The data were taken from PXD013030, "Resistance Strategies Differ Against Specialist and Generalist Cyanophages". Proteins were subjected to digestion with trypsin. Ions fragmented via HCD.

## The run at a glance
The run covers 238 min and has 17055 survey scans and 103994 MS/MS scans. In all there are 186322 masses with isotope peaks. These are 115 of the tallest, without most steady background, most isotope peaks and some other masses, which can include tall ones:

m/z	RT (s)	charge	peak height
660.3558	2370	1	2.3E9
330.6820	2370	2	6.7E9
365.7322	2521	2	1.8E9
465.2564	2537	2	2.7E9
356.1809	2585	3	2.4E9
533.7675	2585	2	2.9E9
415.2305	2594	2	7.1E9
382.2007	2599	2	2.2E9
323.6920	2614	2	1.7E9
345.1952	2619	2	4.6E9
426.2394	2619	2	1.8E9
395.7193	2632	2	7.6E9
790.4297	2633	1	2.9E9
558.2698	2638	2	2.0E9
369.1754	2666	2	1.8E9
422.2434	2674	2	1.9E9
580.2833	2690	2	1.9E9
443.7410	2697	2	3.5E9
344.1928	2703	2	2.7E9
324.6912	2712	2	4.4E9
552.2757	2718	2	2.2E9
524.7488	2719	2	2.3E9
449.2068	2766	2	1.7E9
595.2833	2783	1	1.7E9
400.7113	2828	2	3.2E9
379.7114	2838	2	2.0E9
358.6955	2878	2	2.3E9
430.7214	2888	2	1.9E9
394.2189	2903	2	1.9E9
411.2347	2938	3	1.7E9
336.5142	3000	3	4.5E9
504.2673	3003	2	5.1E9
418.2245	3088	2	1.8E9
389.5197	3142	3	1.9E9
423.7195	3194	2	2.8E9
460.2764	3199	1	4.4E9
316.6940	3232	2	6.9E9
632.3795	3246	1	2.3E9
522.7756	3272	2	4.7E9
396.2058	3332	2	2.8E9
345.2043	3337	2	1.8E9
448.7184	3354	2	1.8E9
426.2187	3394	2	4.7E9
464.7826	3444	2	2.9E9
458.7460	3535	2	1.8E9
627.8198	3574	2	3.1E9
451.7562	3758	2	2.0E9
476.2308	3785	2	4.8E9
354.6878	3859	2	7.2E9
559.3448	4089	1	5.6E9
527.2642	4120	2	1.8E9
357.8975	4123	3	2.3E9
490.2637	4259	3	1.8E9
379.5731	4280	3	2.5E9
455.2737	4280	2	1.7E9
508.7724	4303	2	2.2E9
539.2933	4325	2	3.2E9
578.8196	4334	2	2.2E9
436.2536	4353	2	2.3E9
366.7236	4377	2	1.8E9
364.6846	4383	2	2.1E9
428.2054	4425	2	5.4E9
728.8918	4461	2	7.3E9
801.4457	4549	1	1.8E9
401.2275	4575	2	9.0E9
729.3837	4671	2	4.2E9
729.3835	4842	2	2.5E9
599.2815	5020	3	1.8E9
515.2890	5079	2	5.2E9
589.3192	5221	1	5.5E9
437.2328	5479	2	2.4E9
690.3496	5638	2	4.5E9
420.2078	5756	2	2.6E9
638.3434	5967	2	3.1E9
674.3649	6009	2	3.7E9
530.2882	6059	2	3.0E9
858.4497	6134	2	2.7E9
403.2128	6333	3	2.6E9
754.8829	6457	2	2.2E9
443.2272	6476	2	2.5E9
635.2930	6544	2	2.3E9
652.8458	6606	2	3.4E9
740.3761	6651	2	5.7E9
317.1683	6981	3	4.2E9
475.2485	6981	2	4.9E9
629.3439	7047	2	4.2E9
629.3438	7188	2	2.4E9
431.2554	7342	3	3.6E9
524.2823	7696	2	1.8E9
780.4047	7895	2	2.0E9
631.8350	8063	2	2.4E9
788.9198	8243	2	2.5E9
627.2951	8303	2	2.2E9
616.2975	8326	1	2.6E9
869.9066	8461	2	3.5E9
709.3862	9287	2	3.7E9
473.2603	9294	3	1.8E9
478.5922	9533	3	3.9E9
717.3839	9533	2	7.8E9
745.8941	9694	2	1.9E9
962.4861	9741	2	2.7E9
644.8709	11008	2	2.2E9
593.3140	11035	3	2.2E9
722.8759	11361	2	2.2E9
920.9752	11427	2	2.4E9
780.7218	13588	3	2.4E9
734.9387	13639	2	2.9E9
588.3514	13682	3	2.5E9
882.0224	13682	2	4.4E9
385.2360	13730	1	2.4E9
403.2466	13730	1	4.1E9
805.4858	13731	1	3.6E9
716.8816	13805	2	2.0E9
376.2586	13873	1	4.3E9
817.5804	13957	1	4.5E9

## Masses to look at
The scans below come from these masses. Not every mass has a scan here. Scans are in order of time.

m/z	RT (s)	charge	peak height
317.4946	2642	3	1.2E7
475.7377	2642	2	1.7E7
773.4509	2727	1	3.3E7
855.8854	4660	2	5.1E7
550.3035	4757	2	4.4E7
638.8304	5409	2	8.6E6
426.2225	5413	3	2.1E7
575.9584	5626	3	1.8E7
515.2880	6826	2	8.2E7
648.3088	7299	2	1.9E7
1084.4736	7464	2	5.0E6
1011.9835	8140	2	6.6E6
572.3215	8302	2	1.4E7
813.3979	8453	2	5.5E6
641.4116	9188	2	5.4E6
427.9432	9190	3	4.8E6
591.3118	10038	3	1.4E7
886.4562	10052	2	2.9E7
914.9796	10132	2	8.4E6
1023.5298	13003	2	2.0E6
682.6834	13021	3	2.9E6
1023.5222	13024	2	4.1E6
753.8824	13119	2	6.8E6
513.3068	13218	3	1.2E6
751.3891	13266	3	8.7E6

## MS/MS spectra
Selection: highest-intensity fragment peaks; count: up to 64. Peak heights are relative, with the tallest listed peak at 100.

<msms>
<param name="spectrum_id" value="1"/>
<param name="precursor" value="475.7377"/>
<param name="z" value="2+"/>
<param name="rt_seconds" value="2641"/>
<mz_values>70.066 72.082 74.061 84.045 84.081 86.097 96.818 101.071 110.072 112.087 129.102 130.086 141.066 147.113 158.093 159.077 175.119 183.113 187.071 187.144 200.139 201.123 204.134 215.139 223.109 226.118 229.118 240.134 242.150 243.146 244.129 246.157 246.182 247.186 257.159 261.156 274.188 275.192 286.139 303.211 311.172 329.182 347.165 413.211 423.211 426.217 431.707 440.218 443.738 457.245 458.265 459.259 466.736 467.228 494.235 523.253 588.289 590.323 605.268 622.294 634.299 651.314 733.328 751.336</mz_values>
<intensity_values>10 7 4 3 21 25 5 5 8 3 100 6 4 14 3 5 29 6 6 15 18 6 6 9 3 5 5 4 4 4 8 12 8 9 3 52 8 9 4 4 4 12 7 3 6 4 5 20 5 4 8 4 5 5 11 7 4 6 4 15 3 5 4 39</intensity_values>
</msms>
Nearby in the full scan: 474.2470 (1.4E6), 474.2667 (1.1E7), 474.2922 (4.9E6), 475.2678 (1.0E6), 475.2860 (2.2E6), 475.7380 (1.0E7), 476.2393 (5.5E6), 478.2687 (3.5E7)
Candidates: {"AKEQFGDR": "99%"}
Peak identities: 84.045 -> immonium E-H2O | 84.081 -> immonium K-NH3 | 101.071 -> immonium Q | 112.087 -> immonium R-NH3 | 158.093 -> y1-NH3 | 175.119 -> y1 | 183.113 -> b2-NH3 | 200.139 -> b2 | 311.172 -> b3-H2O | 329.182 -> b3 | 347.165 -> y3 | 431.707 -> y7-NH3^2 | 440.218 -> y7^2 | 457.245 -> b4 | 466.736 -> p-H2O^2 | 467.228 -> p-NH3^2 | 494.235 -> y4 | 605.268 -> y5-NH3 | 622.294 -> y5 | 733.328 -> y6-H2O | 751.336 -> y6

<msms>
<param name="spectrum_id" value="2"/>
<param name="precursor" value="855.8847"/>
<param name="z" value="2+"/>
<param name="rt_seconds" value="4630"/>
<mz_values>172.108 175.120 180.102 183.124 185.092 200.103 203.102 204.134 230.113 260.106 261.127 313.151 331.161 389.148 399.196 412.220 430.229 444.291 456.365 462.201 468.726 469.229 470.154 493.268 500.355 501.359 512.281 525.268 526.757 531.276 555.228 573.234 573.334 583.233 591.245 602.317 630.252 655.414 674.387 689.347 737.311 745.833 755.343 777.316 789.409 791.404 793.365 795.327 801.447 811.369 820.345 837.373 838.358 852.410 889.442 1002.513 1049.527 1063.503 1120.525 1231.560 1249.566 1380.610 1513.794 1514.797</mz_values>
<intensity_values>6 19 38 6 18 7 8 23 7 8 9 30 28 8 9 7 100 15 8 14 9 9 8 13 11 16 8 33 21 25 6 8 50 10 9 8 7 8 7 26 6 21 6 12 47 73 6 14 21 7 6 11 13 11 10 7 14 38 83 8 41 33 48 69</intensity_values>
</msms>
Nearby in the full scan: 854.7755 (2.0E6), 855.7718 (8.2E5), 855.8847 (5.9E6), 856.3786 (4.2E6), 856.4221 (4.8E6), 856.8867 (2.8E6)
Candidates: {"TTQMEGPNYSATPEGK": "99%"}
Peak identities: 185.092 -> b2-H2O | 203.102 -> b2 | 204.134 -> y2 | 230.113 -> int. TQ | 260.106 -> int. QM | 313.151 -> b3-H2O | 331.161 -> b3 | 389.148 -> int. QME | 412.220 -> y4-H2O | 430.229 -> y4 | 462.201 -> b4 | 531.276 -> y5 | 573.234 -> b5-H2O | 591.245 -> b5 | 602.317 -> y6 | 630.252 -> b6-H2O | 689.347 -> y7 | 745.833 -> y14-H2O^2 | 852.410 -> y8 | 1063.503 -> y10 | 1120.525 -> y11 | 1231.560 -> y12-H2O | 1249.566 -> y12 | 1380.610 -> y13

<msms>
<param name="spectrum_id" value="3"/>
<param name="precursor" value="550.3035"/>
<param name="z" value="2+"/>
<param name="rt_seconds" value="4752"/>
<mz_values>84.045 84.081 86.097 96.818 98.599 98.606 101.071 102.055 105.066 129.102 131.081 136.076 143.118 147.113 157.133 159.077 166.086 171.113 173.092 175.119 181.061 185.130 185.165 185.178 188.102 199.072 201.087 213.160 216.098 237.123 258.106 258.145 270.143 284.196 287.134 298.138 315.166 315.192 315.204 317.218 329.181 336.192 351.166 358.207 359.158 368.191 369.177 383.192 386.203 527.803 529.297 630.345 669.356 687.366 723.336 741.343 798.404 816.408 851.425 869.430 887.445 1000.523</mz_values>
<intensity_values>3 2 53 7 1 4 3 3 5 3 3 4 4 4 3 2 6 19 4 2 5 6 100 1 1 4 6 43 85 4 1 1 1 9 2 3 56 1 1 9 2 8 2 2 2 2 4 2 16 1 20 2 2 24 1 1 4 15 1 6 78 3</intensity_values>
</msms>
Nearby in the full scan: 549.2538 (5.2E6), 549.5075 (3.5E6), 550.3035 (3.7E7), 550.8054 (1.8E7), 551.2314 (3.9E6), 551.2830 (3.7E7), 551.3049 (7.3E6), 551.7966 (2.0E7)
Candidates: {"VIAEGTPDGLK": "99%"}
Peak identities: 84.045 -> immonium E-H2O | 84.081 -> immonium K-NH3 | 86.097 -> immonium L/I | 102.055 -> immonium E | 129.102 -> y1-H2O | 131.081 -> int. GT-CO | 143.118 -> int. GL-CO | 147.113 -> y1 | 157.133 -> int. IA-CO | 159.077 -> int. GT | 171.113 -> int. GL | 173.092 -> int. AE-CO | 185.130 -> int. IA | 185.165 -> a2 | 201.087 -> int. AE | 213.160 -> b2 | 258.106 -> int. AEG | 284.196 -> b3 | 317.218 -> y3 | 359.158 -> int. AEGT | 383.192 -> int. PDGL | 529.297 -> y5 | 630.345 -> y6 | 669.356 -> y7-H2O | 687.366 -> y7 | 798.404 -> y8-H2O | 816.408 -> y8 | 869.430 -> y9-H2O | 887.445 -> y9 | 1000.523 -> y10

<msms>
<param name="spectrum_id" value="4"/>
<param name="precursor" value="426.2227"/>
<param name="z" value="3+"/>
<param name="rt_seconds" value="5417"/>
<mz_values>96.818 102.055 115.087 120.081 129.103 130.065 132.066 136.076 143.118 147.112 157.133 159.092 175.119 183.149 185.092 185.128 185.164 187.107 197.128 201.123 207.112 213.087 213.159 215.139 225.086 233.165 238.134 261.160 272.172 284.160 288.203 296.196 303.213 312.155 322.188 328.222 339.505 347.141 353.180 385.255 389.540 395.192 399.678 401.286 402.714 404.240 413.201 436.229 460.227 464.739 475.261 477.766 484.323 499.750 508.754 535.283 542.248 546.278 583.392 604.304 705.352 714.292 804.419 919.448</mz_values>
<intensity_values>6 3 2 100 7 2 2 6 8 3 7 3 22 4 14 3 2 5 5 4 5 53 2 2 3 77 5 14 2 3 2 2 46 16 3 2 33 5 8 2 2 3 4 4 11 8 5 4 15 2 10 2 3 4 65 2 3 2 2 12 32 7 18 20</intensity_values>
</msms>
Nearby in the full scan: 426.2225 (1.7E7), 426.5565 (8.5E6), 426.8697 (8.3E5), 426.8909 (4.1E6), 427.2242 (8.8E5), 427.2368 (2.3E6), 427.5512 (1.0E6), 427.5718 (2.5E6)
Candidates: {"FLPDVTEGDKR": "99%"}
Peak identities: 102.055 -> immonium E | 120.081 -> immonium F | 175.119 -> y1 | 185.092 -> int. PD-CO | 201.123 -> int. VT | 213.087 -> int. PD | 233.165 -> a2 | 238.134 -> y4^2 | 261.160 -> b2 | 303.213 -> y2 | 312.155 -> int. PDV | 339.505 -> y9^3 | 353.180 -> y6^2 | 402.714 -> y7^2 | 413.201 -> int. PDVT | 460.227 -> y8^2 | 475.261 -> y4 | 499.750 -> y9-H2O^2 | 508.754 -> y9^2 | 542.248 -> int. PDVTE | 604.304 -> y5 | 705.352 -> y6 | 804.419 -> y7 | 919.448 -> y8

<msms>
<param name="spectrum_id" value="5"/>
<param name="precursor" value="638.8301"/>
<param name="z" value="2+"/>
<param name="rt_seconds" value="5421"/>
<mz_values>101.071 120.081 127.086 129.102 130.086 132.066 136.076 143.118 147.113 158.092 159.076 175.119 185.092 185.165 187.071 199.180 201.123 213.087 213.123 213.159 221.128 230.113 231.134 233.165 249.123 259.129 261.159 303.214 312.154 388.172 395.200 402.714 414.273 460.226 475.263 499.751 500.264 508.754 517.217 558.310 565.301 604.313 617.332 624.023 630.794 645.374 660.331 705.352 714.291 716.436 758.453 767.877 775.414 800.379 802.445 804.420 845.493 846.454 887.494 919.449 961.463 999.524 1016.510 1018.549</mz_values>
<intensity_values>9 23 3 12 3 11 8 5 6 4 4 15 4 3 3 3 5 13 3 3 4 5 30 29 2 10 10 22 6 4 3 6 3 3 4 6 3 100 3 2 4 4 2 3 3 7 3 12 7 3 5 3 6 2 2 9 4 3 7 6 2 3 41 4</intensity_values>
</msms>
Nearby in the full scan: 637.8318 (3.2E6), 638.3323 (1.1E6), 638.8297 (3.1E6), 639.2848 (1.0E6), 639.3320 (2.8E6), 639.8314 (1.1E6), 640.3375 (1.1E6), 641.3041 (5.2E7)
The same neutral mass as scan 4, in a different charge state and at about the same time. The peaks in common include that scan's y2, y4, y6, y7, y7^2, y8, y8^2 and y9^2.
Candidates: {"FLPDVTEGDKR": "99%"}
Peak identities: 120.081 -> immonium F | 158.092 -> y1-NH3 | 159.076 -> int. EG-CO | 175.119 -> y1 | 185.092 -> int. PD-CO | 187.071 -> int. EG | 201.123 -> int. VT | 213.087 -> int. PD | 233.165 -> a2 | 261.159 -> b2 | 303.214 -> y2 | 312.154 -> int. PDV | 402.714 -> y7^2 | 460.226 -> y8^2 | 475.263 -> y4 | 499.751 -> y9-H2O^2 | 508.754 -> y9^2 | 565.301 -> y10^2 | 705.352 -> y6 | 804.420 -> y7 | 919.449 -> y8 | 1016.510 -> y9

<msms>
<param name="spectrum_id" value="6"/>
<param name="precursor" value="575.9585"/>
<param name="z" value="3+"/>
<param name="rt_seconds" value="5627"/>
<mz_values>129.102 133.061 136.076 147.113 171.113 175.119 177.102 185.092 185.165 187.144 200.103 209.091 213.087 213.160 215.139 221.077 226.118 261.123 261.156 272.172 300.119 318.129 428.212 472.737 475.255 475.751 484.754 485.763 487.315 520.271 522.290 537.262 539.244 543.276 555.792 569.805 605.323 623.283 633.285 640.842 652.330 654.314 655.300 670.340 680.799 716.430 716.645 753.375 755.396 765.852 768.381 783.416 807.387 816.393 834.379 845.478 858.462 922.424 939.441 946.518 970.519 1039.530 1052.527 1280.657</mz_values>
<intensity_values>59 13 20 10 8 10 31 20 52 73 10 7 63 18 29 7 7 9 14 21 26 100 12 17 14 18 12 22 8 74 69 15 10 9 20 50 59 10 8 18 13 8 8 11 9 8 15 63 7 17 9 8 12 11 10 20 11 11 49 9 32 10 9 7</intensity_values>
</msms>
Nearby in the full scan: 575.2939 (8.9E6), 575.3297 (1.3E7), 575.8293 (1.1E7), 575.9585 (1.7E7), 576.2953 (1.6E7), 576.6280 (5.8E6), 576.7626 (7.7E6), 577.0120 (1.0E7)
Candidates: {"KQTC[+57.0215]HISIAVAAQPDS": "99%"}
Peak identities: 221.077 -> y2 | 300.119 -> y3-H2O | 318.129 -> y3 | 428.212 -> b7^2 | 475.751 -> b8-H2O^2 | 484.754 -> b8^2 | 520.271 -> b9^2 | 569.805 -> b10^2 | 605.323 -> b11^2 | 640.842 -> b12^2 | 655.300 -> b5 | 768.381 -> b6 | 1039.530 -> b9

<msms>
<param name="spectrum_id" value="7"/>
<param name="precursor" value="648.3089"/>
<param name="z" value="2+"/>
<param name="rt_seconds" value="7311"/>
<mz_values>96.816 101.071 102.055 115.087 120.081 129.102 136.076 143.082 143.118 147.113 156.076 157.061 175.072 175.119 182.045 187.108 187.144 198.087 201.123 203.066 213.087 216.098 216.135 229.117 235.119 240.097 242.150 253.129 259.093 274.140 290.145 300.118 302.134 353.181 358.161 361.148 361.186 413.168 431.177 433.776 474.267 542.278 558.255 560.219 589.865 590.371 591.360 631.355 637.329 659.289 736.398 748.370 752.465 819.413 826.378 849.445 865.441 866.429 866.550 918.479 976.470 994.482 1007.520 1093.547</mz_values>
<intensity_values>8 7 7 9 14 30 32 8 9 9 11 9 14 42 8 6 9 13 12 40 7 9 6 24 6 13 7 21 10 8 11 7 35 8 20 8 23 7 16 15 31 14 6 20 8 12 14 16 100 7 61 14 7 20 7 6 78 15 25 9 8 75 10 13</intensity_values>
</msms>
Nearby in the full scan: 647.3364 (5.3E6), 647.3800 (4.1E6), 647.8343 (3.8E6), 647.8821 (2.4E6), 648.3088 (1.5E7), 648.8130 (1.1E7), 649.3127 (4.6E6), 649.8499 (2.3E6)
Candidates: {"SDVEEVYLADR": "99%"}
Peak identities: 102.055 -> immonium E | 136.076 -> immonium Y | 175.072 -> a2 | 175.119 -> y1 | 201.123 -> int. VE-CO | 203.066 -> b2 | 229.117 -> int. VE | 259.093 -> int. EE | 274.140 -> a3 | 290.145 -> y2 | 302.134 -> b3 | 358.161 -> int. VEE | 361.186 -> y3 | 413.168 -> b4-H2O | 431.177 -> b4 | 474.267 -> y4 | 560.219 -> b5 | 637.329 -> y5 | 659.289 -> b6 | 736.398 -> y6 | 865.441 -> y7 | 976.470 -> y8-H2O | 994.482 -> y8 | 1093.547 -> y9

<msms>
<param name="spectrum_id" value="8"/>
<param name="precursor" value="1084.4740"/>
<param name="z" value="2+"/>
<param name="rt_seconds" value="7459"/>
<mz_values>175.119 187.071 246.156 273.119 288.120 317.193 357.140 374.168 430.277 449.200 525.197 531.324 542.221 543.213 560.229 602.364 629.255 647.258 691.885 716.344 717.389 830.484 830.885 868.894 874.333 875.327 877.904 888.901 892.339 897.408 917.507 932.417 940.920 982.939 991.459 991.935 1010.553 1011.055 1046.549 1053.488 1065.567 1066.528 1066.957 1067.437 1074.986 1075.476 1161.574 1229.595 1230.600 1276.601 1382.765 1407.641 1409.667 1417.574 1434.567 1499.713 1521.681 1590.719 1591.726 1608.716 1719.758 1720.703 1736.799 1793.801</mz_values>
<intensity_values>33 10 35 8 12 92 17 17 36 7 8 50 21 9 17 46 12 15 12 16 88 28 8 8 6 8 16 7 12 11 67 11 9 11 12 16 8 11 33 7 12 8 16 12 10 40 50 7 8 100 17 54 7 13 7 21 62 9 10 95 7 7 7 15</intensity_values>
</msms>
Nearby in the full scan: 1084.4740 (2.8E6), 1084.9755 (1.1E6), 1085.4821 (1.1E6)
Candidates: {"GETSGQSNMDDESIDATIAAR": "99%"}
Peak identities: 175.119 -> y1 | 187.071 -> b2 | 246.156 -> y2 | 273.119 -> int. SGQ | 288.120 -> b3 | 317.193 -> y3 | 357.140 -> b4-H2O | 374.168 -> int. TSGQ | 430.277 -> y4 | 531.324 -> y5 | 542.221 -> b6-H2O | 560.229 -> b6 | 602.364 -> y6 | 629.255 -> b7-H2O | 647.258 -> b7 | 717.389 -> y7 | 868.894 -> y16^2 | 874.333 -> b9-H2O | 875.327 -> b9-NH3 | 892.339 -> b9 | 897.408 -> y17^2 | 917.507 -> y9 | 940.920 -> y18^2 | 982.939 -> y19-NH3^2 | 1046.549 -> y10 | 1075.476 -> p-H2O^2 | 1161.574 -> y11 | 1276.601 -> y12 | 1407.641 -> y13 | 1521.681 -> y14 | 1590.719 -> y15-H2O | 1591.726 -> y15-H2O 13C | 1608.716 -> y15 | 1719.758 -> y16-NH3 | 1793.801 -> y17

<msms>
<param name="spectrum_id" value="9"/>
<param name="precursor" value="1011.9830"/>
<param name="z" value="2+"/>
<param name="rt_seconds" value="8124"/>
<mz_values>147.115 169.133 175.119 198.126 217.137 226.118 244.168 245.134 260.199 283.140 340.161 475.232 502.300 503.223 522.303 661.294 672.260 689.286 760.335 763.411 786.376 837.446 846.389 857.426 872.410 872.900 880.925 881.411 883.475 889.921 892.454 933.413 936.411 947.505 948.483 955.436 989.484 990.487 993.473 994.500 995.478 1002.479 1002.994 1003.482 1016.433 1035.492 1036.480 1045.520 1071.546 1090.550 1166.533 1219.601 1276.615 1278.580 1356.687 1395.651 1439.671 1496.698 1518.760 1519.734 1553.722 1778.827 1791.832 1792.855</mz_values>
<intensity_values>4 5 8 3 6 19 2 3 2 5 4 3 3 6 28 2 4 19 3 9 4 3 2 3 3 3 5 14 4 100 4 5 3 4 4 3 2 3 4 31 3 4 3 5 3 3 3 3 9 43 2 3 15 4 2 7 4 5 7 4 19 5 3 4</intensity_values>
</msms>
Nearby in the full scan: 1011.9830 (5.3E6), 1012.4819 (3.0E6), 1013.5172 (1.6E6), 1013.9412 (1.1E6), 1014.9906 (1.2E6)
Candidates: {"LMPQGGYGEPTEGGFNQIK": "99%"}
Peak identities: 147.115 -> y1 | 217.137 -> a2 | 226.118 -> int. PQ | 245.134 -> b2 | 260.199 -> y2 | 283.140 -> int. PQG | 340.161 -> int. PQGG | 502.300 -> y4 | 503.223 -> int. PQGGY | 763.411 -> y7 | 880.925 -> y17-H2O^2 | 881.411 -> y17-NH3^2 | 889.921 -> y17^2 | 892.454 -> y8 | 933.413 -> b9 | 955.436 -> y18^2 | 1002.994 -> p-H2O^2 | 1003.482 -> p-NH3^2 | 1090.550 -> y10 | 1219.601 -> y11 | 1276.615 -> y12 | 1439.671 -> y13 | 1496.698 -> y14 | 1553.722 -> y15 | 1778.827 -> y17

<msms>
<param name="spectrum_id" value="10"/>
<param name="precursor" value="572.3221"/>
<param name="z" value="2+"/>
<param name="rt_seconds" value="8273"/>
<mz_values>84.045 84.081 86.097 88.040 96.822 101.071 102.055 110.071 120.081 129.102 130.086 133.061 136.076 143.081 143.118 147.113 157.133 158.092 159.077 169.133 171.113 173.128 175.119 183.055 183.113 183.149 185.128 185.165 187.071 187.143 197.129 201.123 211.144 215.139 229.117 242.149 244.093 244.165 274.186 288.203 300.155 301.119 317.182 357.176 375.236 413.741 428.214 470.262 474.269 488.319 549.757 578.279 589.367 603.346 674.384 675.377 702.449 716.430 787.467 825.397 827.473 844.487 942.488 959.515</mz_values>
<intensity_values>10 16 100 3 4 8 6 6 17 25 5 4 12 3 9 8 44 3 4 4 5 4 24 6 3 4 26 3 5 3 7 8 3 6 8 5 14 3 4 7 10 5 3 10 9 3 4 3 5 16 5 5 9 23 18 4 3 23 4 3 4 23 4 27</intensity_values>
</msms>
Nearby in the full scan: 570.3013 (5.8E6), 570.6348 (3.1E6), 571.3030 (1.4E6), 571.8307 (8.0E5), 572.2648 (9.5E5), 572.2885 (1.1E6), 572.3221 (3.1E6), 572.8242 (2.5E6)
Candidates: {"ALDQLDLTVR": "99%"}
Peak identities: 84.045 -> immonium Q-NH3 | 86.097 -> immonium L/I | 88.040 -> immonium D | 101.071 -> immonium Q | 157.133 -> a2 | 158.092 -> y1-NH3 | 173.128 -> int. TV-CO | 175.119 -> y1 | 183.113 -> int. TV-H2O | 185.128 -> b2 | 187.143 -> int. LT-CO | 197.129 -> int. LT-H2O | 201.123 -> int. TV | 215.139 -> int. LT | 229.117 -> int. LD | 242.149 -> int. QL | 244.093 -> int. DQ | 274.186 -> y2 | 300.155 -> b3 | 357.176 -> int. LDQ | 375.236 -> y3 | 413.741 -> y7-H2O^2 | 428.214 -> b4 | 470.262 -> int. LDQL | 488.319 -> y4 | 603.346 -> y5 | 716.430 -> y6 | 844.487 -> y7 | 942.488 -> y8-NH3 | 959.515 -> y8

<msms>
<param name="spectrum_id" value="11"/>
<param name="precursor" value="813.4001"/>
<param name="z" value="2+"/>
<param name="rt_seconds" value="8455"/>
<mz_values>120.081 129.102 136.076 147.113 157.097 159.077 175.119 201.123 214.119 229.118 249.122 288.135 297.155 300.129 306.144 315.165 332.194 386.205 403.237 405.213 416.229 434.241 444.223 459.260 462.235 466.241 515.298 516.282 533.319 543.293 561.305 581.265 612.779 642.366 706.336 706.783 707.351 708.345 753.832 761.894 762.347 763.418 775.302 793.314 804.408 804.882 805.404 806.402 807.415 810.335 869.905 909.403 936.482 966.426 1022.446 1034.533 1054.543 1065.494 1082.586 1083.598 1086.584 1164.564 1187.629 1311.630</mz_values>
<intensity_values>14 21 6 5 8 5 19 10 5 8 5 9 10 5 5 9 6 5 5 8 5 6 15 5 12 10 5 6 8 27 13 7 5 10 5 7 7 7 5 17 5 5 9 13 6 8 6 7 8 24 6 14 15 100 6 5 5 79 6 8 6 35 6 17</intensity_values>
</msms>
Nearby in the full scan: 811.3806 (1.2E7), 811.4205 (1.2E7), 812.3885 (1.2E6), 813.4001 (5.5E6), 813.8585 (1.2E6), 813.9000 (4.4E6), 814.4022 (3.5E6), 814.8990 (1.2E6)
Candidates: {"GVGTFVVGVNDDQYR": "99%"}
Peak identities: 120.081 -> immonium F | 129.102 -> a2 | 136.076 -> immonium Y | 157.097 -> b2 | 159.077 -> int. GT | 175.119 -> y1 | 214.119 -> b3 | 249.122 -> int. TF | 288.135 -> int. GTF-H2O | 297.155 -> b4-H2O | 306.144 -> int. GTF | 315.165 -> b4 | 405.213 -> int. VGTF | 434.241 -> a5 | 444.223 -> b5-H2O | 462.235 -> b5 | 466.241 -> y3 | 543.293 -> b6-H2O | 561.305 -> b6 | 581.265 -> y4 | 642.366 -> b7-H2O | 793.314 -> y6-NH3 | 804.882 -> p-NH3^2 | 810.335 -> y6 | 909.403 -> y7 | 966.426 -> y8 | 1065.494 -> y9 | 1164.564 -> y10 | 1311.630 -> y11

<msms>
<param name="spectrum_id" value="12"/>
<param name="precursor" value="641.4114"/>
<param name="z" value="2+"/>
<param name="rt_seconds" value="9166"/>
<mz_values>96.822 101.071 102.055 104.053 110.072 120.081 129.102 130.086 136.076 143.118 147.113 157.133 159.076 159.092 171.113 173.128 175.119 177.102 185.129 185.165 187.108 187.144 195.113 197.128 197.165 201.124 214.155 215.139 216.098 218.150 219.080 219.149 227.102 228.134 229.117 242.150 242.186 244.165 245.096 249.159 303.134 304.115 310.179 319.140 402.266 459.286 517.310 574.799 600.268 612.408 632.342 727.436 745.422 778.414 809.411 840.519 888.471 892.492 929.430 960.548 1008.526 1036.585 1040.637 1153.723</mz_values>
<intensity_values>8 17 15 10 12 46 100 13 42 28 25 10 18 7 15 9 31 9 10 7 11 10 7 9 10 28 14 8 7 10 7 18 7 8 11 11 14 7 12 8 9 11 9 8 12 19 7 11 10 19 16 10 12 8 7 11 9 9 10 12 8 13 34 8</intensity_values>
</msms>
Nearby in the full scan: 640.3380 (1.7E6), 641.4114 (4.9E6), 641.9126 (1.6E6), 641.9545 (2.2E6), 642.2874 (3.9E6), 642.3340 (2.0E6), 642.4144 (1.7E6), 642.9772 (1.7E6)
Candidates: {"KITVLDPIALAK": "99%"}
Peak identities: 129.102 -> y1-H2O | 130.086 -> y1-NH3 | 147.113 -> y1 | 201.124 -> y2-NH3 | 218.150 -> y2 | 242.186 -> b2 | 612.408 -> y6 | 727.436 -> y7 | 840.519 -> y8 | 1040.637 -> y10 | 1153.723 -> y11

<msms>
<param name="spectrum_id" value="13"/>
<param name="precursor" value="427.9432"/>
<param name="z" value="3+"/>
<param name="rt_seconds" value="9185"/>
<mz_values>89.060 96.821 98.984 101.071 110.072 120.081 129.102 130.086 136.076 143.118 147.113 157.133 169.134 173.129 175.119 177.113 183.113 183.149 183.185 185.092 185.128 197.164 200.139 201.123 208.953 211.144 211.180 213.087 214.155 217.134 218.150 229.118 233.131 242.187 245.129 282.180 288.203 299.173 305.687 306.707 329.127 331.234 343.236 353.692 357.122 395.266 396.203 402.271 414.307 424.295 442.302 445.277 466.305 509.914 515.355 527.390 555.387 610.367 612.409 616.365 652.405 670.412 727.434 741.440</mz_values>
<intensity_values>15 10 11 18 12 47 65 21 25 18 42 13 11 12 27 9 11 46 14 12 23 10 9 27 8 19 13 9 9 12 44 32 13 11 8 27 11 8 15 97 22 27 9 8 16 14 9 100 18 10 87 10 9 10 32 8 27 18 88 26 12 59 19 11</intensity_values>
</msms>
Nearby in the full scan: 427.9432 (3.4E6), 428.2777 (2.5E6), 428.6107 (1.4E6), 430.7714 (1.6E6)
Same neutral mass as scan 12, at another charge and at about the same time. The peaks in common include that scan's b2, y1, y2, y6 and y7.
Candidates: {"KITVLDPIALAK": "99%"}
Peak identities: 129.102 -> y1-H2O | 130.086 -> y1-NH3 | 147.113 -> y1 | 157.133 -> int. IA-CO | 183.149 -> int. PI-CO | 185.092 -> int. DP-CO | 185.128 -> int. IA | 200.139 -> y2-H2O | 201.123 -> y2-NH3 | 211.144 -> int. PI | 213.087 -> int. DP | 218.150 -> y2 | 229.118 -> int. LD | 242.187 -> b2 | 282.180 -> int. PIA | 306.707 -> y6^2 | 331.234 -> y3 | 343.236 -> b3 | 395.266 -> int. PIAL | 402.271 -> y4 | 414.307 -> a4 | 424.295 -> b4-H2O | 442.302 -> b4 | 466.305 -> int. PIALA | 515.355 -> y5 | 527.390 -> a5 | 555.387 -> b5 | 612.409 -> y6 | 652.405 -> b6-H2O | 670.412 -> b6 | 727.434 -> y7

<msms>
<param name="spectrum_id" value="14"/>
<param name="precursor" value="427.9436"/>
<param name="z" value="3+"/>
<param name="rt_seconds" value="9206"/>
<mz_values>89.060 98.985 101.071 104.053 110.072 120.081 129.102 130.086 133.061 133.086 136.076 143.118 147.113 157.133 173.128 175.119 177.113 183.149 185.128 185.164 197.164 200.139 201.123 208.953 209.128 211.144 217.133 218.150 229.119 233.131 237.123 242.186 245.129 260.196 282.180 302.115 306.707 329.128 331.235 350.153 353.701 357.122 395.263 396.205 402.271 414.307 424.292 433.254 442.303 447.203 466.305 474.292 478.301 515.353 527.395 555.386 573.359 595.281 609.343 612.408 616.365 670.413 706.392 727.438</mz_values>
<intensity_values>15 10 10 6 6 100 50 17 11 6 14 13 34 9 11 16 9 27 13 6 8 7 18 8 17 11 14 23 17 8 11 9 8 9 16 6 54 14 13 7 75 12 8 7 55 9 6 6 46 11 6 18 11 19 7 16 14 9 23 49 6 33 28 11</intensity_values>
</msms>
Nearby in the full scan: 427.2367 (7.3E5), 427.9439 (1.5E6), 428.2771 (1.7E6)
Same neutral mass as scan 12, in a different charge state. Shared peaks include that scan's b2, y1, y2, y6 and y7.
Candidates: {"KITVLDPIALAK": "99%"}
Peak identities: 129.102 -> y1-H2O | 130.086 -> y1-NH3 | 147.113 -> y1 | 200.139 -> y2-H2O | 201.123 -> y2-NH3 | 218.150 -> y2 | 242.186 -> b2 | 282.180 -> int. PIA | 306.707 -> y6^2 | 331.235 -> y3 | 395.263 -> int. PIAL | 402.271 -> y4 | 414.307 -> a4 | 424.292 -> b4-H2O | 442.303 -> b4 | 466.305 -> int. PIALA | 515.353 -> y5 | 527.395 -> a5 | 555.386 -> b5 | 612.408 -> y6 | 670.413 -> b6 | 727.438 -> y7
Probable co-eluting peptide: FPMAFIK, charge 2, m/z 427.24; its peaks: 245.129 -> b2 | 260.196 -> y2 | 447.203 -> b4 | 478.301 -> y4 | 609.343 -> y5 | 706.392 -> y6

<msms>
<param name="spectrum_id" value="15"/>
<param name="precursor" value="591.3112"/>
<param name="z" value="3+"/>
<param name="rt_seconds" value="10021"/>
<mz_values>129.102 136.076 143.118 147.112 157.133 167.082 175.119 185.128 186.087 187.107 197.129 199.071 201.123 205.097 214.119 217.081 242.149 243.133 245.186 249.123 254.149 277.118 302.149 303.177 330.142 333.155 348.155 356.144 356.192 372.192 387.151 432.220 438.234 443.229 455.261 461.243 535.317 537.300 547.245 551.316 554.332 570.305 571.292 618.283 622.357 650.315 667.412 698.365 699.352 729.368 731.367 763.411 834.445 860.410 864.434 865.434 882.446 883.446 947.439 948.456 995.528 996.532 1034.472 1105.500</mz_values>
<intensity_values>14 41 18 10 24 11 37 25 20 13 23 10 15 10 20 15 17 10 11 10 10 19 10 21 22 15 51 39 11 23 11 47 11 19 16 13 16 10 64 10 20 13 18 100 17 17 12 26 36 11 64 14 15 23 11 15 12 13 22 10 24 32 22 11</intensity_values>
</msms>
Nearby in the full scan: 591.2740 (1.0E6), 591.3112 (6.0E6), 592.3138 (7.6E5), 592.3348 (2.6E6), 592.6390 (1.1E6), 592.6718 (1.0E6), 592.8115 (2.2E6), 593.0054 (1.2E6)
Candidates: {"VNAGLVLASSELADEGAR": "99%"}
Peak identities: 175.119 -> y1 | 214.119 -> b2 | 242.149 -> int. AGL | 303.177 -> y3 | 356.192 -> int. NAGL | 432.220 -> y4 | 438.234 -> b5-NH3 | 455.261 -> b5 | 537.300 -> b6-NH3 | 547.245 -> y5 | 554.332 -> b6 | 618.283 -> y6 | 667.412 -> b7 | 731.367 -> y7 | 860.410 -> y8 | 947.439 -> y9 | 1034.472 -> y10 | 1105.500 -> y11

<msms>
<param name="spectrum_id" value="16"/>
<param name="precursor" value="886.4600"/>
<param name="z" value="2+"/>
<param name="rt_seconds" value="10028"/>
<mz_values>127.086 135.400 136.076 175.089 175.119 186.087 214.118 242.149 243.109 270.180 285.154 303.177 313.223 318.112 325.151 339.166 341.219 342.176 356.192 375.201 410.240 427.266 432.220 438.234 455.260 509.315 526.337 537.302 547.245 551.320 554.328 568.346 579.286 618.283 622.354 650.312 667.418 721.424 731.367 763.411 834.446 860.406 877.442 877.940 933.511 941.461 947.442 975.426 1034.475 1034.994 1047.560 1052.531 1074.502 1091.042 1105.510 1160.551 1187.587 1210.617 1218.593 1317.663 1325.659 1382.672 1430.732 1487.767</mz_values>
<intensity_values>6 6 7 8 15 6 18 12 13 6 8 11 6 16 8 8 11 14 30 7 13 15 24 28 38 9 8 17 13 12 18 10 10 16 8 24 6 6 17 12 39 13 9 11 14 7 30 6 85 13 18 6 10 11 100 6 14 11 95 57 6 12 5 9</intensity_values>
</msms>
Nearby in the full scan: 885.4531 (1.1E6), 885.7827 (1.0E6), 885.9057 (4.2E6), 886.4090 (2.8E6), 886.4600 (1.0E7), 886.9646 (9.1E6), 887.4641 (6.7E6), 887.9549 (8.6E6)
The same neutral mass as scan 15, in a different charge state and at about the same time. Shared peaks include scan 15's y4, y5, y6, y7, y8, y9, y10 and y11.
Candidates: {"VNAGLVLASSELADEGAR": "98%"}
Peak identities: 175.119 -> y1 | 186.087 -> int. NA | 214.118 -> b2 | 242.149 -> int. AGL | 243.109 -> int. NAG | 270.180 -> int. GLV | 285.154 -> b3 | 303.177 -> y3 | 325.151 -> b4-NH3 | 341.219 -> int. AGLV | 342.176 -> b4 | 356.192 -> int. NAGL | 427.266 -> a5 | 432.220 -> y4 | 438.234 -> b5-NH3 | 455.260 -> b5 | 526.337 -> a6 | 537.302 -> b6-NH3 | 547.245 -> y5 | 554.328 -> b6 | 618.283 -> y6 | 667.418 -> b7 | 721.424 -> b8-NH3 | 731.367 -> y7 | 860.406 -> y8 | 877.940 -> p-NH3^2 | 947.442 -> y9 | 1034.475 -> y10 | 1105.510 -> y11 | 1218.593 -> y12 | 1317.663 -> y13 | 1487.767 -> y15

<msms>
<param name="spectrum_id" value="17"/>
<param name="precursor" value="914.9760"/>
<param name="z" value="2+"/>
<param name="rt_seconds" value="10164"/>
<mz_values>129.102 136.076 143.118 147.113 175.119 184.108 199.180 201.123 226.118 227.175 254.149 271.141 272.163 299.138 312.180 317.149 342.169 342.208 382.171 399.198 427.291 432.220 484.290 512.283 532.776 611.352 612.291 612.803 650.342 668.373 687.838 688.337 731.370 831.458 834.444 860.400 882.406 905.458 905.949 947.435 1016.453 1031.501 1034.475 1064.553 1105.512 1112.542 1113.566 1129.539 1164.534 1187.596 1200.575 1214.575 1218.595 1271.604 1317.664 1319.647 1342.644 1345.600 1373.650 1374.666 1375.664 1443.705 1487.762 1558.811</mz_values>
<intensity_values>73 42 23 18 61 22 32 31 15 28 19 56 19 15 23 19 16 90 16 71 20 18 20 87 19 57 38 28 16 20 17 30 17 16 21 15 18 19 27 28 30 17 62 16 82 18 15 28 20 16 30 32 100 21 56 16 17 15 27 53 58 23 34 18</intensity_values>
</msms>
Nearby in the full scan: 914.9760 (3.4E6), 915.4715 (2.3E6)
Against scan 15, the neutral mass is about 57.03 Da heavier. Recurring here: scan 15's y1, y4, y7, y9, y10 and y11. Shifted by that mass: scan 15's b2 to 271.141, b5 to 512.283, b6 to 611.352.
Candidates: {"[+57.0215]-VNAGLVLASSELADEGAR": "70%", "anything else": "30%"}
Peak identities: 129.102 -> a1 | 175.119 -> y1 | 254.149 -> int. LAS-H2O | 271.141 -> b2 | 272.163 -> int. LAS | 382.171 -> b4-NH3 | 399.198 -> b4 | 432.220 -> y4 | 484.290 -> a5 | 512.283 -> b5 | 611.352 -> b6 | 731.370 -> y7 | 947.435 -> y9 | 1016.453 -> y10-H2O | 1034.475 -> y10 | 1105.512 -> y11 | 1200.575 -> y12-H2O | 1218.595 -> y12 | 1317.664 -> y13 | 1487.762 -> y15 | 1558.811 -> y16

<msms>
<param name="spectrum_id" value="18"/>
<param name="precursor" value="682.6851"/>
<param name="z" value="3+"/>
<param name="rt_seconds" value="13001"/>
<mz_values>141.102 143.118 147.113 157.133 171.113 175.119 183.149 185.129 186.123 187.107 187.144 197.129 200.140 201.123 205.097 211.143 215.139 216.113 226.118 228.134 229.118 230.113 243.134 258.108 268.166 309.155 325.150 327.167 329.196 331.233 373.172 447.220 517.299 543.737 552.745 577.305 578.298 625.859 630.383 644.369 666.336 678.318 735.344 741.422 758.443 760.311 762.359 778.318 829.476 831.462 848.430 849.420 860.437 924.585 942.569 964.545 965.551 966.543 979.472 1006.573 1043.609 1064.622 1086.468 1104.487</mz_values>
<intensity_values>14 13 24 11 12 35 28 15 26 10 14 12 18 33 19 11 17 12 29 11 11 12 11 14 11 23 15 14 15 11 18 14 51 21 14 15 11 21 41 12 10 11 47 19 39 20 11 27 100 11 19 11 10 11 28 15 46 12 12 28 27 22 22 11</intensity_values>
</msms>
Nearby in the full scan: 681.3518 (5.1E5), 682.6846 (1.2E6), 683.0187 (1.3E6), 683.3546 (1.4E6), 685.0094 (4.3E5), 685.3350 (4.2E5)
Candidates: {"FGLEDDTPQTLAQIGEALK": "99%"}
Peak identities: 147.113 -> y1 | 205.097 -> b2 | 258.108 -> int. GEA | 309.155 -> int. TPQ-H2O | 327.167 -> int. TPQ | 331.233 -> y3 | 447.220 -> b4 | 517.299 -> y5 | 625.859 -> y12-H2O^2 | 630.383 -> y6 | 741.422 -> y7-NH3 | 758.443 -> y7 | 760.311 -> b7-H2O | 778.318 -> b7 | 829.476 -> y8 | 942.569 -> y9 | 1043.609 -> y10 | 1086.468 -> b10-H2O | 1104.487 -> b10

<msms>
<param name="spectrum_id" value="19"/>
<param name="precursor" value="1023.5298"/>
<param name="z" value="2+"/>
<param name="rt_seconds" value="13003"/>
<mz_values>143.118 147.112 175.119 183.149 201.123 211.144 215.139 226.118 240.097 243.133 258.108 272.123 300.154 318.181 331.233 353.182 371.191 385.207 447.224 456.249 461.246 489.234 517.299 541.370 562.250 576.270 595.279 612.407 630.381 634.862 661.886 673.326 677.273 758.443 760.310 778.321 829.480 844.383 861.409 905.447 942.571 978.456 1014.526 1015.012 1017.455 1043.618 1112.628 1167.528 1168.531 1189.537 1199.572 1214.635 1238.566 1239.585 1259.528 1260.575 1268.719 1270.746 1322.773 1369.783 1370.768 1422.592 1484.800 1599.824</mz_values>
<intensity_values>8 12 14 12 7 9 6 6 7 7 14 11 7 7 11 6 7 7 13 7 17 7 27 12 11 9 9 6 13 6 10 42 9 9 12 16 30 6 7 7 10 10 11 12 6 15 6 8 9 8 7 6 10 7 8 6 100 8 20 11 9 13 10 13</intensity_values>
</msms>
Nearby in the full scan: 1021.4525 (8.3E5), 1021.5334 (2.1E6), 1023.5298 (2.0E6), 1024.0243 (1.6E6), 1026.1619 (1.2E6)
Same neutral mass as scan 18, in a different charge state and at about the same time. Shared peaks include that scan's y1, y3, y5, y6, y7, y8, y9 and y10.
Candidates: {"FGLEDDTPQTLAQIGEALK": "90%"}
Peak identities: 147.112 -> y1 | 215.139 -> int. TL | 226.118 -> int. PQ | 240.097 -> int. GEA-H2O | 243.133 -> int. LE | 258.108 -> int. GEA | 300.154 -> int. GLE | 318.181 -> b3 | 331.233 -> y3 | 371.191 -> int. IGEA | 447.224 -> b4 | 517.299 -> y5 | 562.250 -> b5 | 630.381 -> y6 | 634.862 -> y12^2 | 677.273 -> b6 | 758.443 -> y7 | 760.310 -> b7-H2O | 778.321 -> b7 | 829.480 -> y8 | 942.571 -> y9 | 1014.526 -> p-H2O^2 | 1015.012 -> p-NH3^2 | 1043.618 -> y10 | 1199.572 -> b11-H2O | 1268.719 -> y12 | 1369.783 -> y13 | 1484.800 -> y14 | 1599.824 -> y15

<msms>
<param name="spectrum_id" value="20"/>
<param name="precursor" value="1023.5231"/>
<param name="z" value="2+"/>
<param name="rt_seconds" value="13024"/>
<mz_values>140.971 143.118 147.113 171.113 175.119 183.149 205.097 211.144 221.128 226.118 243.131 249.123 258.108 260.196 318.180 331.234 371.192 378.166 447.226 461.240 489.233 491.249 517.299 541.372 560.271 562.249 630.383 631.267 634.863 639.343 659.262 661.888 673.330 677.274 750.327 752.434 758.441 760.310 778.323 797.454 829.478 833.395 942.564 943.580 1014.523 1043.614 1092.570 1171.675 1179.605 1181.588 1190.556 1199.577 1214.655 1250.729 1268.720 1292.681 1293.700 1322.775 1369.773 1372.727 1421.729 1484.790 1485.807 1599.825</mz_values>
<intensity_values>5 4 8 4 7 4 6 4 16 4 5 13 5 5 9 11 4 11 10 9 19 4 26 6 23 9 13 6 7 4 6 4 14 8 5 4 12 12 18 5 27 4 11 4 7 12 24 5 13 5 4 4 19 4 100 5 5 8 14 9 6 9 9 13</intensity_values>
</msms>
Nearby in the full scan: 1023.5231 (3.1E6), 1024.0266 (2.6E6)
Same neutral mass as scan 18, in a different charge state and at about the same time. The peaks in common include that scan's y1, y3, y5, y6, y7, y8, y9 and y10.
Candidates: {"FGLEDDTPQTLAQIGEALK": "99%"}
Peak identities: 143.118 -> int. GL-CO | 147.113 -> y1 | 171.113 -> int. GL | 205.097 -> b2 | 226.118 -> int. PQ | 243.131 -> int. LE | 258.108 -> int. GEA | 260.196 -> y2 | 318.180 -> b3 | 331.234 -> y3 | 371.192 -> int. IGEA | 447.226 -> b4 | 517.299 -> y5 | 562.249 -> b5 | 630.383 -> y6 | 634.863 -> y12^2 | 639.343 -> int. PQTLAQ | 659.262 -> b6-H2O | 677.274 -> b6 | 750.327 -> a7 | 758.441 -> y7 | 760.310 -> b7-H2O | 778.323 -> b7 | 829.478 -> y8 | 942.564 -> y9 | 1014.523 -> p-H2O^2 | 1043.614 -> y10 | 1171.675 -> y11 | 1268.720 -> y12 | 1369.773 -> y13 | 1484.790 -> y14 | 1599.825 -> y15

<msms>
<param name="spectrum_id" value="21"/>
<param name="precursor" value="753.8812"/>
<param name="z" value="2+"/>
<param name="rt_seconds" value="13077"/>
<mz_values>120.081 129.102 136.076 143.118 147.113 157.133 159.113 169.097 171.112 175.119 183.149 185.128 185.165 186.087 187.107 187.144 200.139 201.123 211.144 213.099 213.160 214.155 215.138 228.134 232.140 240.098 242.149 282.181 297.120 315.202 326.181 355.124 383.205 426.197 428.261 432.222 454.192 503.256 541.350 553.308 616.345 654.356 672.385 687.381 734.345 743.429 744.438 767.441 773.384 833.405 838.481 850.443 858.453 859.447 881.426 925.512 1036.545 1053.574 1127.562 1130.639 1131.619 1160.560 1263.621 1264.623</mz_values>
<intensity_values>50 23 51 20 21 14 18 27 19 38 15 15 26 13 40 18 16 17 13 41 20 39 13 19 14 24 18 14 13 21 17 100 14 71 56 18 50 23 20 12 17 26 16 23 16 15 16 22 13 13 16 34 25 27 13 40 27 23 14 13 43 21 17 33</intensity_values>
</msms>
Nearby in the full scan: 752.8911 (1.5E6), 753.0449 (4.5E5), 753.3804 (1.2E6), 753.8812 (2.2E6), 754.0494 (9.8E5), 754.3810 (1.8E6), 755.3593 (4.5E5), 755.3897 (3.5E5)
Candidates: {"[-17.0265]-QQDVQSALTNLIHG": "99%"}
Peak identities: 213.099 -> y2 | 240.098 -> b2 | 326.181 -> y3 | 355.124 -> b3 | 426.197 -> a4 | 454.192 -> b4 | 553.308 -> y5 | 654.356 -> y6 | 767.441 -> y7 | 838.481 -> y8 | 925.512 -> y9 | 1036.545 -> y10-NH3 | 1053.574 -> y10

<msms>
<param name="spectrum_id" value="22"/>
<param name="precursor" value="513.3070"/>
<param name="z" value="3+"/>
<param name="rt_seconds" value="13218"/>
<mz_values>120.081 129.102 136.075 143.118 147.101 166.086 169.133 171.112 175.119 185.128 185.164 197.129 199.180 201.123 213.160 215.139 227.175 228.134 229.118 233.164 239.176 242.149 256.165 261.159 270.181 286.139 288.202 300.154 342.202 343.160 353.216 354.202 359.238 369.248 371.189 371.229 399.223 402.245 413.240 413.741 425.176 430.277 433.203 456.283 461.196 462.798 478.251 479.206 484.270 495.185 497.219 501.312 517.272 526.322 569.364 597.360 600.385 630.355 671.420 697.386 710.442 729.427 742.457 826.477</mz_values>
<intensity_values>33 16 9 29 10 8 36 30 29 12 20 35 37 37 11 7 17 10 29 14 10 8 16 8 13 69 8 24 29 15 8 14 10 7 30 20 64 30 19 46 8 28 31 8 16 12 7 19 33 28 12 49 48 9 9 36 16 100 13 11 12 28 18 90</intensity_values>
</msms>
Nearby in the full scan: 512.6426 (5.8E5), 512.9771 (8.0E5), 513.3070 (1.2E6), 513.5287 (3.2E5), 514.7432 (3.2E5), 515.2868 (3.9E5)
Candidates: {"VIGQVEAVAAVAAAIR": "90%"}
Peak identities: 175.119 -> y1 | 185.164 -> a2 | 213.160 -> b2 | 270.181 -> b3 | 288.202 -> y2 | 359.238 -> y3 | 430.277 -> y4 | 501.312 -> y5 | 600.385 -> y6 | 671.420 -> y7 | 697.386 -> b7 | 742.457 -> y8
Probable co-eluting peptide: ILDLAALPVLDVQR, charge 3, m/z 512.64; its peaks: 227.175 -> b2 | 342.202 -> b3 | 402.245 -> y3 | 517.272 -> y4 | 526.322 -> b5 | 597.360 -> b6 | 630.355 -> y5 | 710.442 -> b7 | 729.427 -> y6 | 826.477 -> y7

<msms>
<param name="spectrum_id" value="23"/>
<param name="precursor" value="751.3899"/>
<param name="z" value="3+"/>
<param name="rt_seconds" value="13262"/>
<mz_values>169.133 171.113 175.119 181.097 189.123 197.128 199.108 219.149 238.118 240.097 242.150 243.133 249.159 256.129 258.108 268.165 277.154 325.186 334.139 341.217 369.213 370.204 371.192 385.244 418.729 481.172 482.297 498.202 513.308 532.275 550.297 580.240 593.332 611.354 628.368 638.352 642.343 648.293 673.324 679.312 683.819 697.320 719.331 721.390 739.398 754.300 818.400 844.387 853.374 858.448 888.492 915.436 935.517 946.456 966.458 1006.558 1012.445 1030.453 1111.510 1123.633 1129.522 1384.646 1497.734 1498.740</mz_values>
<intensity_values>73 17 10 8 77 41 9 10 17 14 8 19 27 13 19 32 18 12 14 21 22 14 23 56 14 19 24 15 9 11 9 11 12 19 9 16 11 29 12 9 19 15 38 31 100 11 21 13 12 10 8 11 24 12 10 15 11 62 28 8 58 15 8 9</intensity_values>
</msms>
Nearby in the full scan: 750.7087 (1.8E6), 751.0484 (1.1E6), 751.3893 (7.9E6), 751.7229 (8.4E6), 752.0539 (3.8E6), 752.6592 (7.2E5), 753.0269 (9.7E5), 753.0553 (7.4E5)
Candidates: {"YLSSVM[+15.9949]FADVPTGIIEQPVAV": "99%"}
Peak identities: 171.113 -> y2-H2O | 189.123 -> y2 | 238.118 -> int. PTG-H2O | 249.159 -> a2 | 256.129 -> int. PTG | 268.165 -> int. PVA | 277.154 -> b2 | 325.186 -> int. QPV | 334.139 -> int. FAD | 369.213 -> int. PTGI | 371.192 -> int. IEQ | 385.244 -> y4 | 481.172 -> int. M[+15.9949]FAD | 482.297 -> int. PTGII | 513.308 -> y5 | 532.275 -> b5-H2O | 642.343 -> y6 | 679.312 -> b6-H2O | 697.320 -> b6 | 844.387 -> b7 | 915.436 -> b8 | 966.458 -> b9-CH4SO | 1012.445 -> b9-H2O | 1030.453 -> b9 | 1111.510 -> b10-H2O | 1123.633 -> y11 | 1129.522 -> b10 | 1384.646 -> b13 | 1497.734 -> b14 | 1498.740 -> b14 13C

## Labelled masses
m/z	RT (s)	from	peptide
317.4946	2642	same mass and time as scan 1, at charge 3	AKEQFGDR
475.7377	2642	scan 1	AKEQFGDR
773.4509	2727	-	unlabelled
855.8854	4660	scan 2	TTQMEGPNYSATPEGK
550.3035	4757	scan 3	VIAEGTPDGLK
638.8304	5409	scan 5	FLPDVTEGDKR
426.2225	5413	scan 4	FLPDVTEGDKR
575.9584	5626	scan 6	KQTC[+57.0215]HISIAVAAQPDS
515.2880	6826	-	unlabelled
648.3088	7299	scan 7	SDVEEVYLADR
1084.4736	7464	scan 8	GETSGQSNMDDESIDATIAAR
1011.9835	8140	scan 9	LMPQGGYGEPTEGGFNQIK
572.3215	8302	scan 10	ALDQLDLTVR
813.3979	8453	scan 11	GVGTFVVGVNDDQYR
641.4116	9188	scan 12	KITVLDPIALAK
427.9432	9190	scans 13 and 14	KITVLDPIALAK
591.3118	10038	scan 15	VNAGLVLASSELADEGAR
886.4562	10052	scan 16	VNAGLVLASSELADEGAR
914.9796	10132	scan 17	[+57.0215]-VNAGLVLASSELADEGAR (uncertain)
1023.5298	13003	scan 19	FGLEDDTPQTLAQIGEALK
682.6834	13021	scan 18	FGLEDDTPQTLAQIGEALK
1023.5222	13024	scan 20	FGLEDDTPQTLAQIGEALK
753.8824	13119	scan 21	[-17.0265]-QQDVQSALTNLIHG
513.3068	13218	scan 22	VIGQVEAVAAVAAAIR
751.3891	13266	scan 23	YLSSVM[+15.9949]FADVPTGIIEQPVAV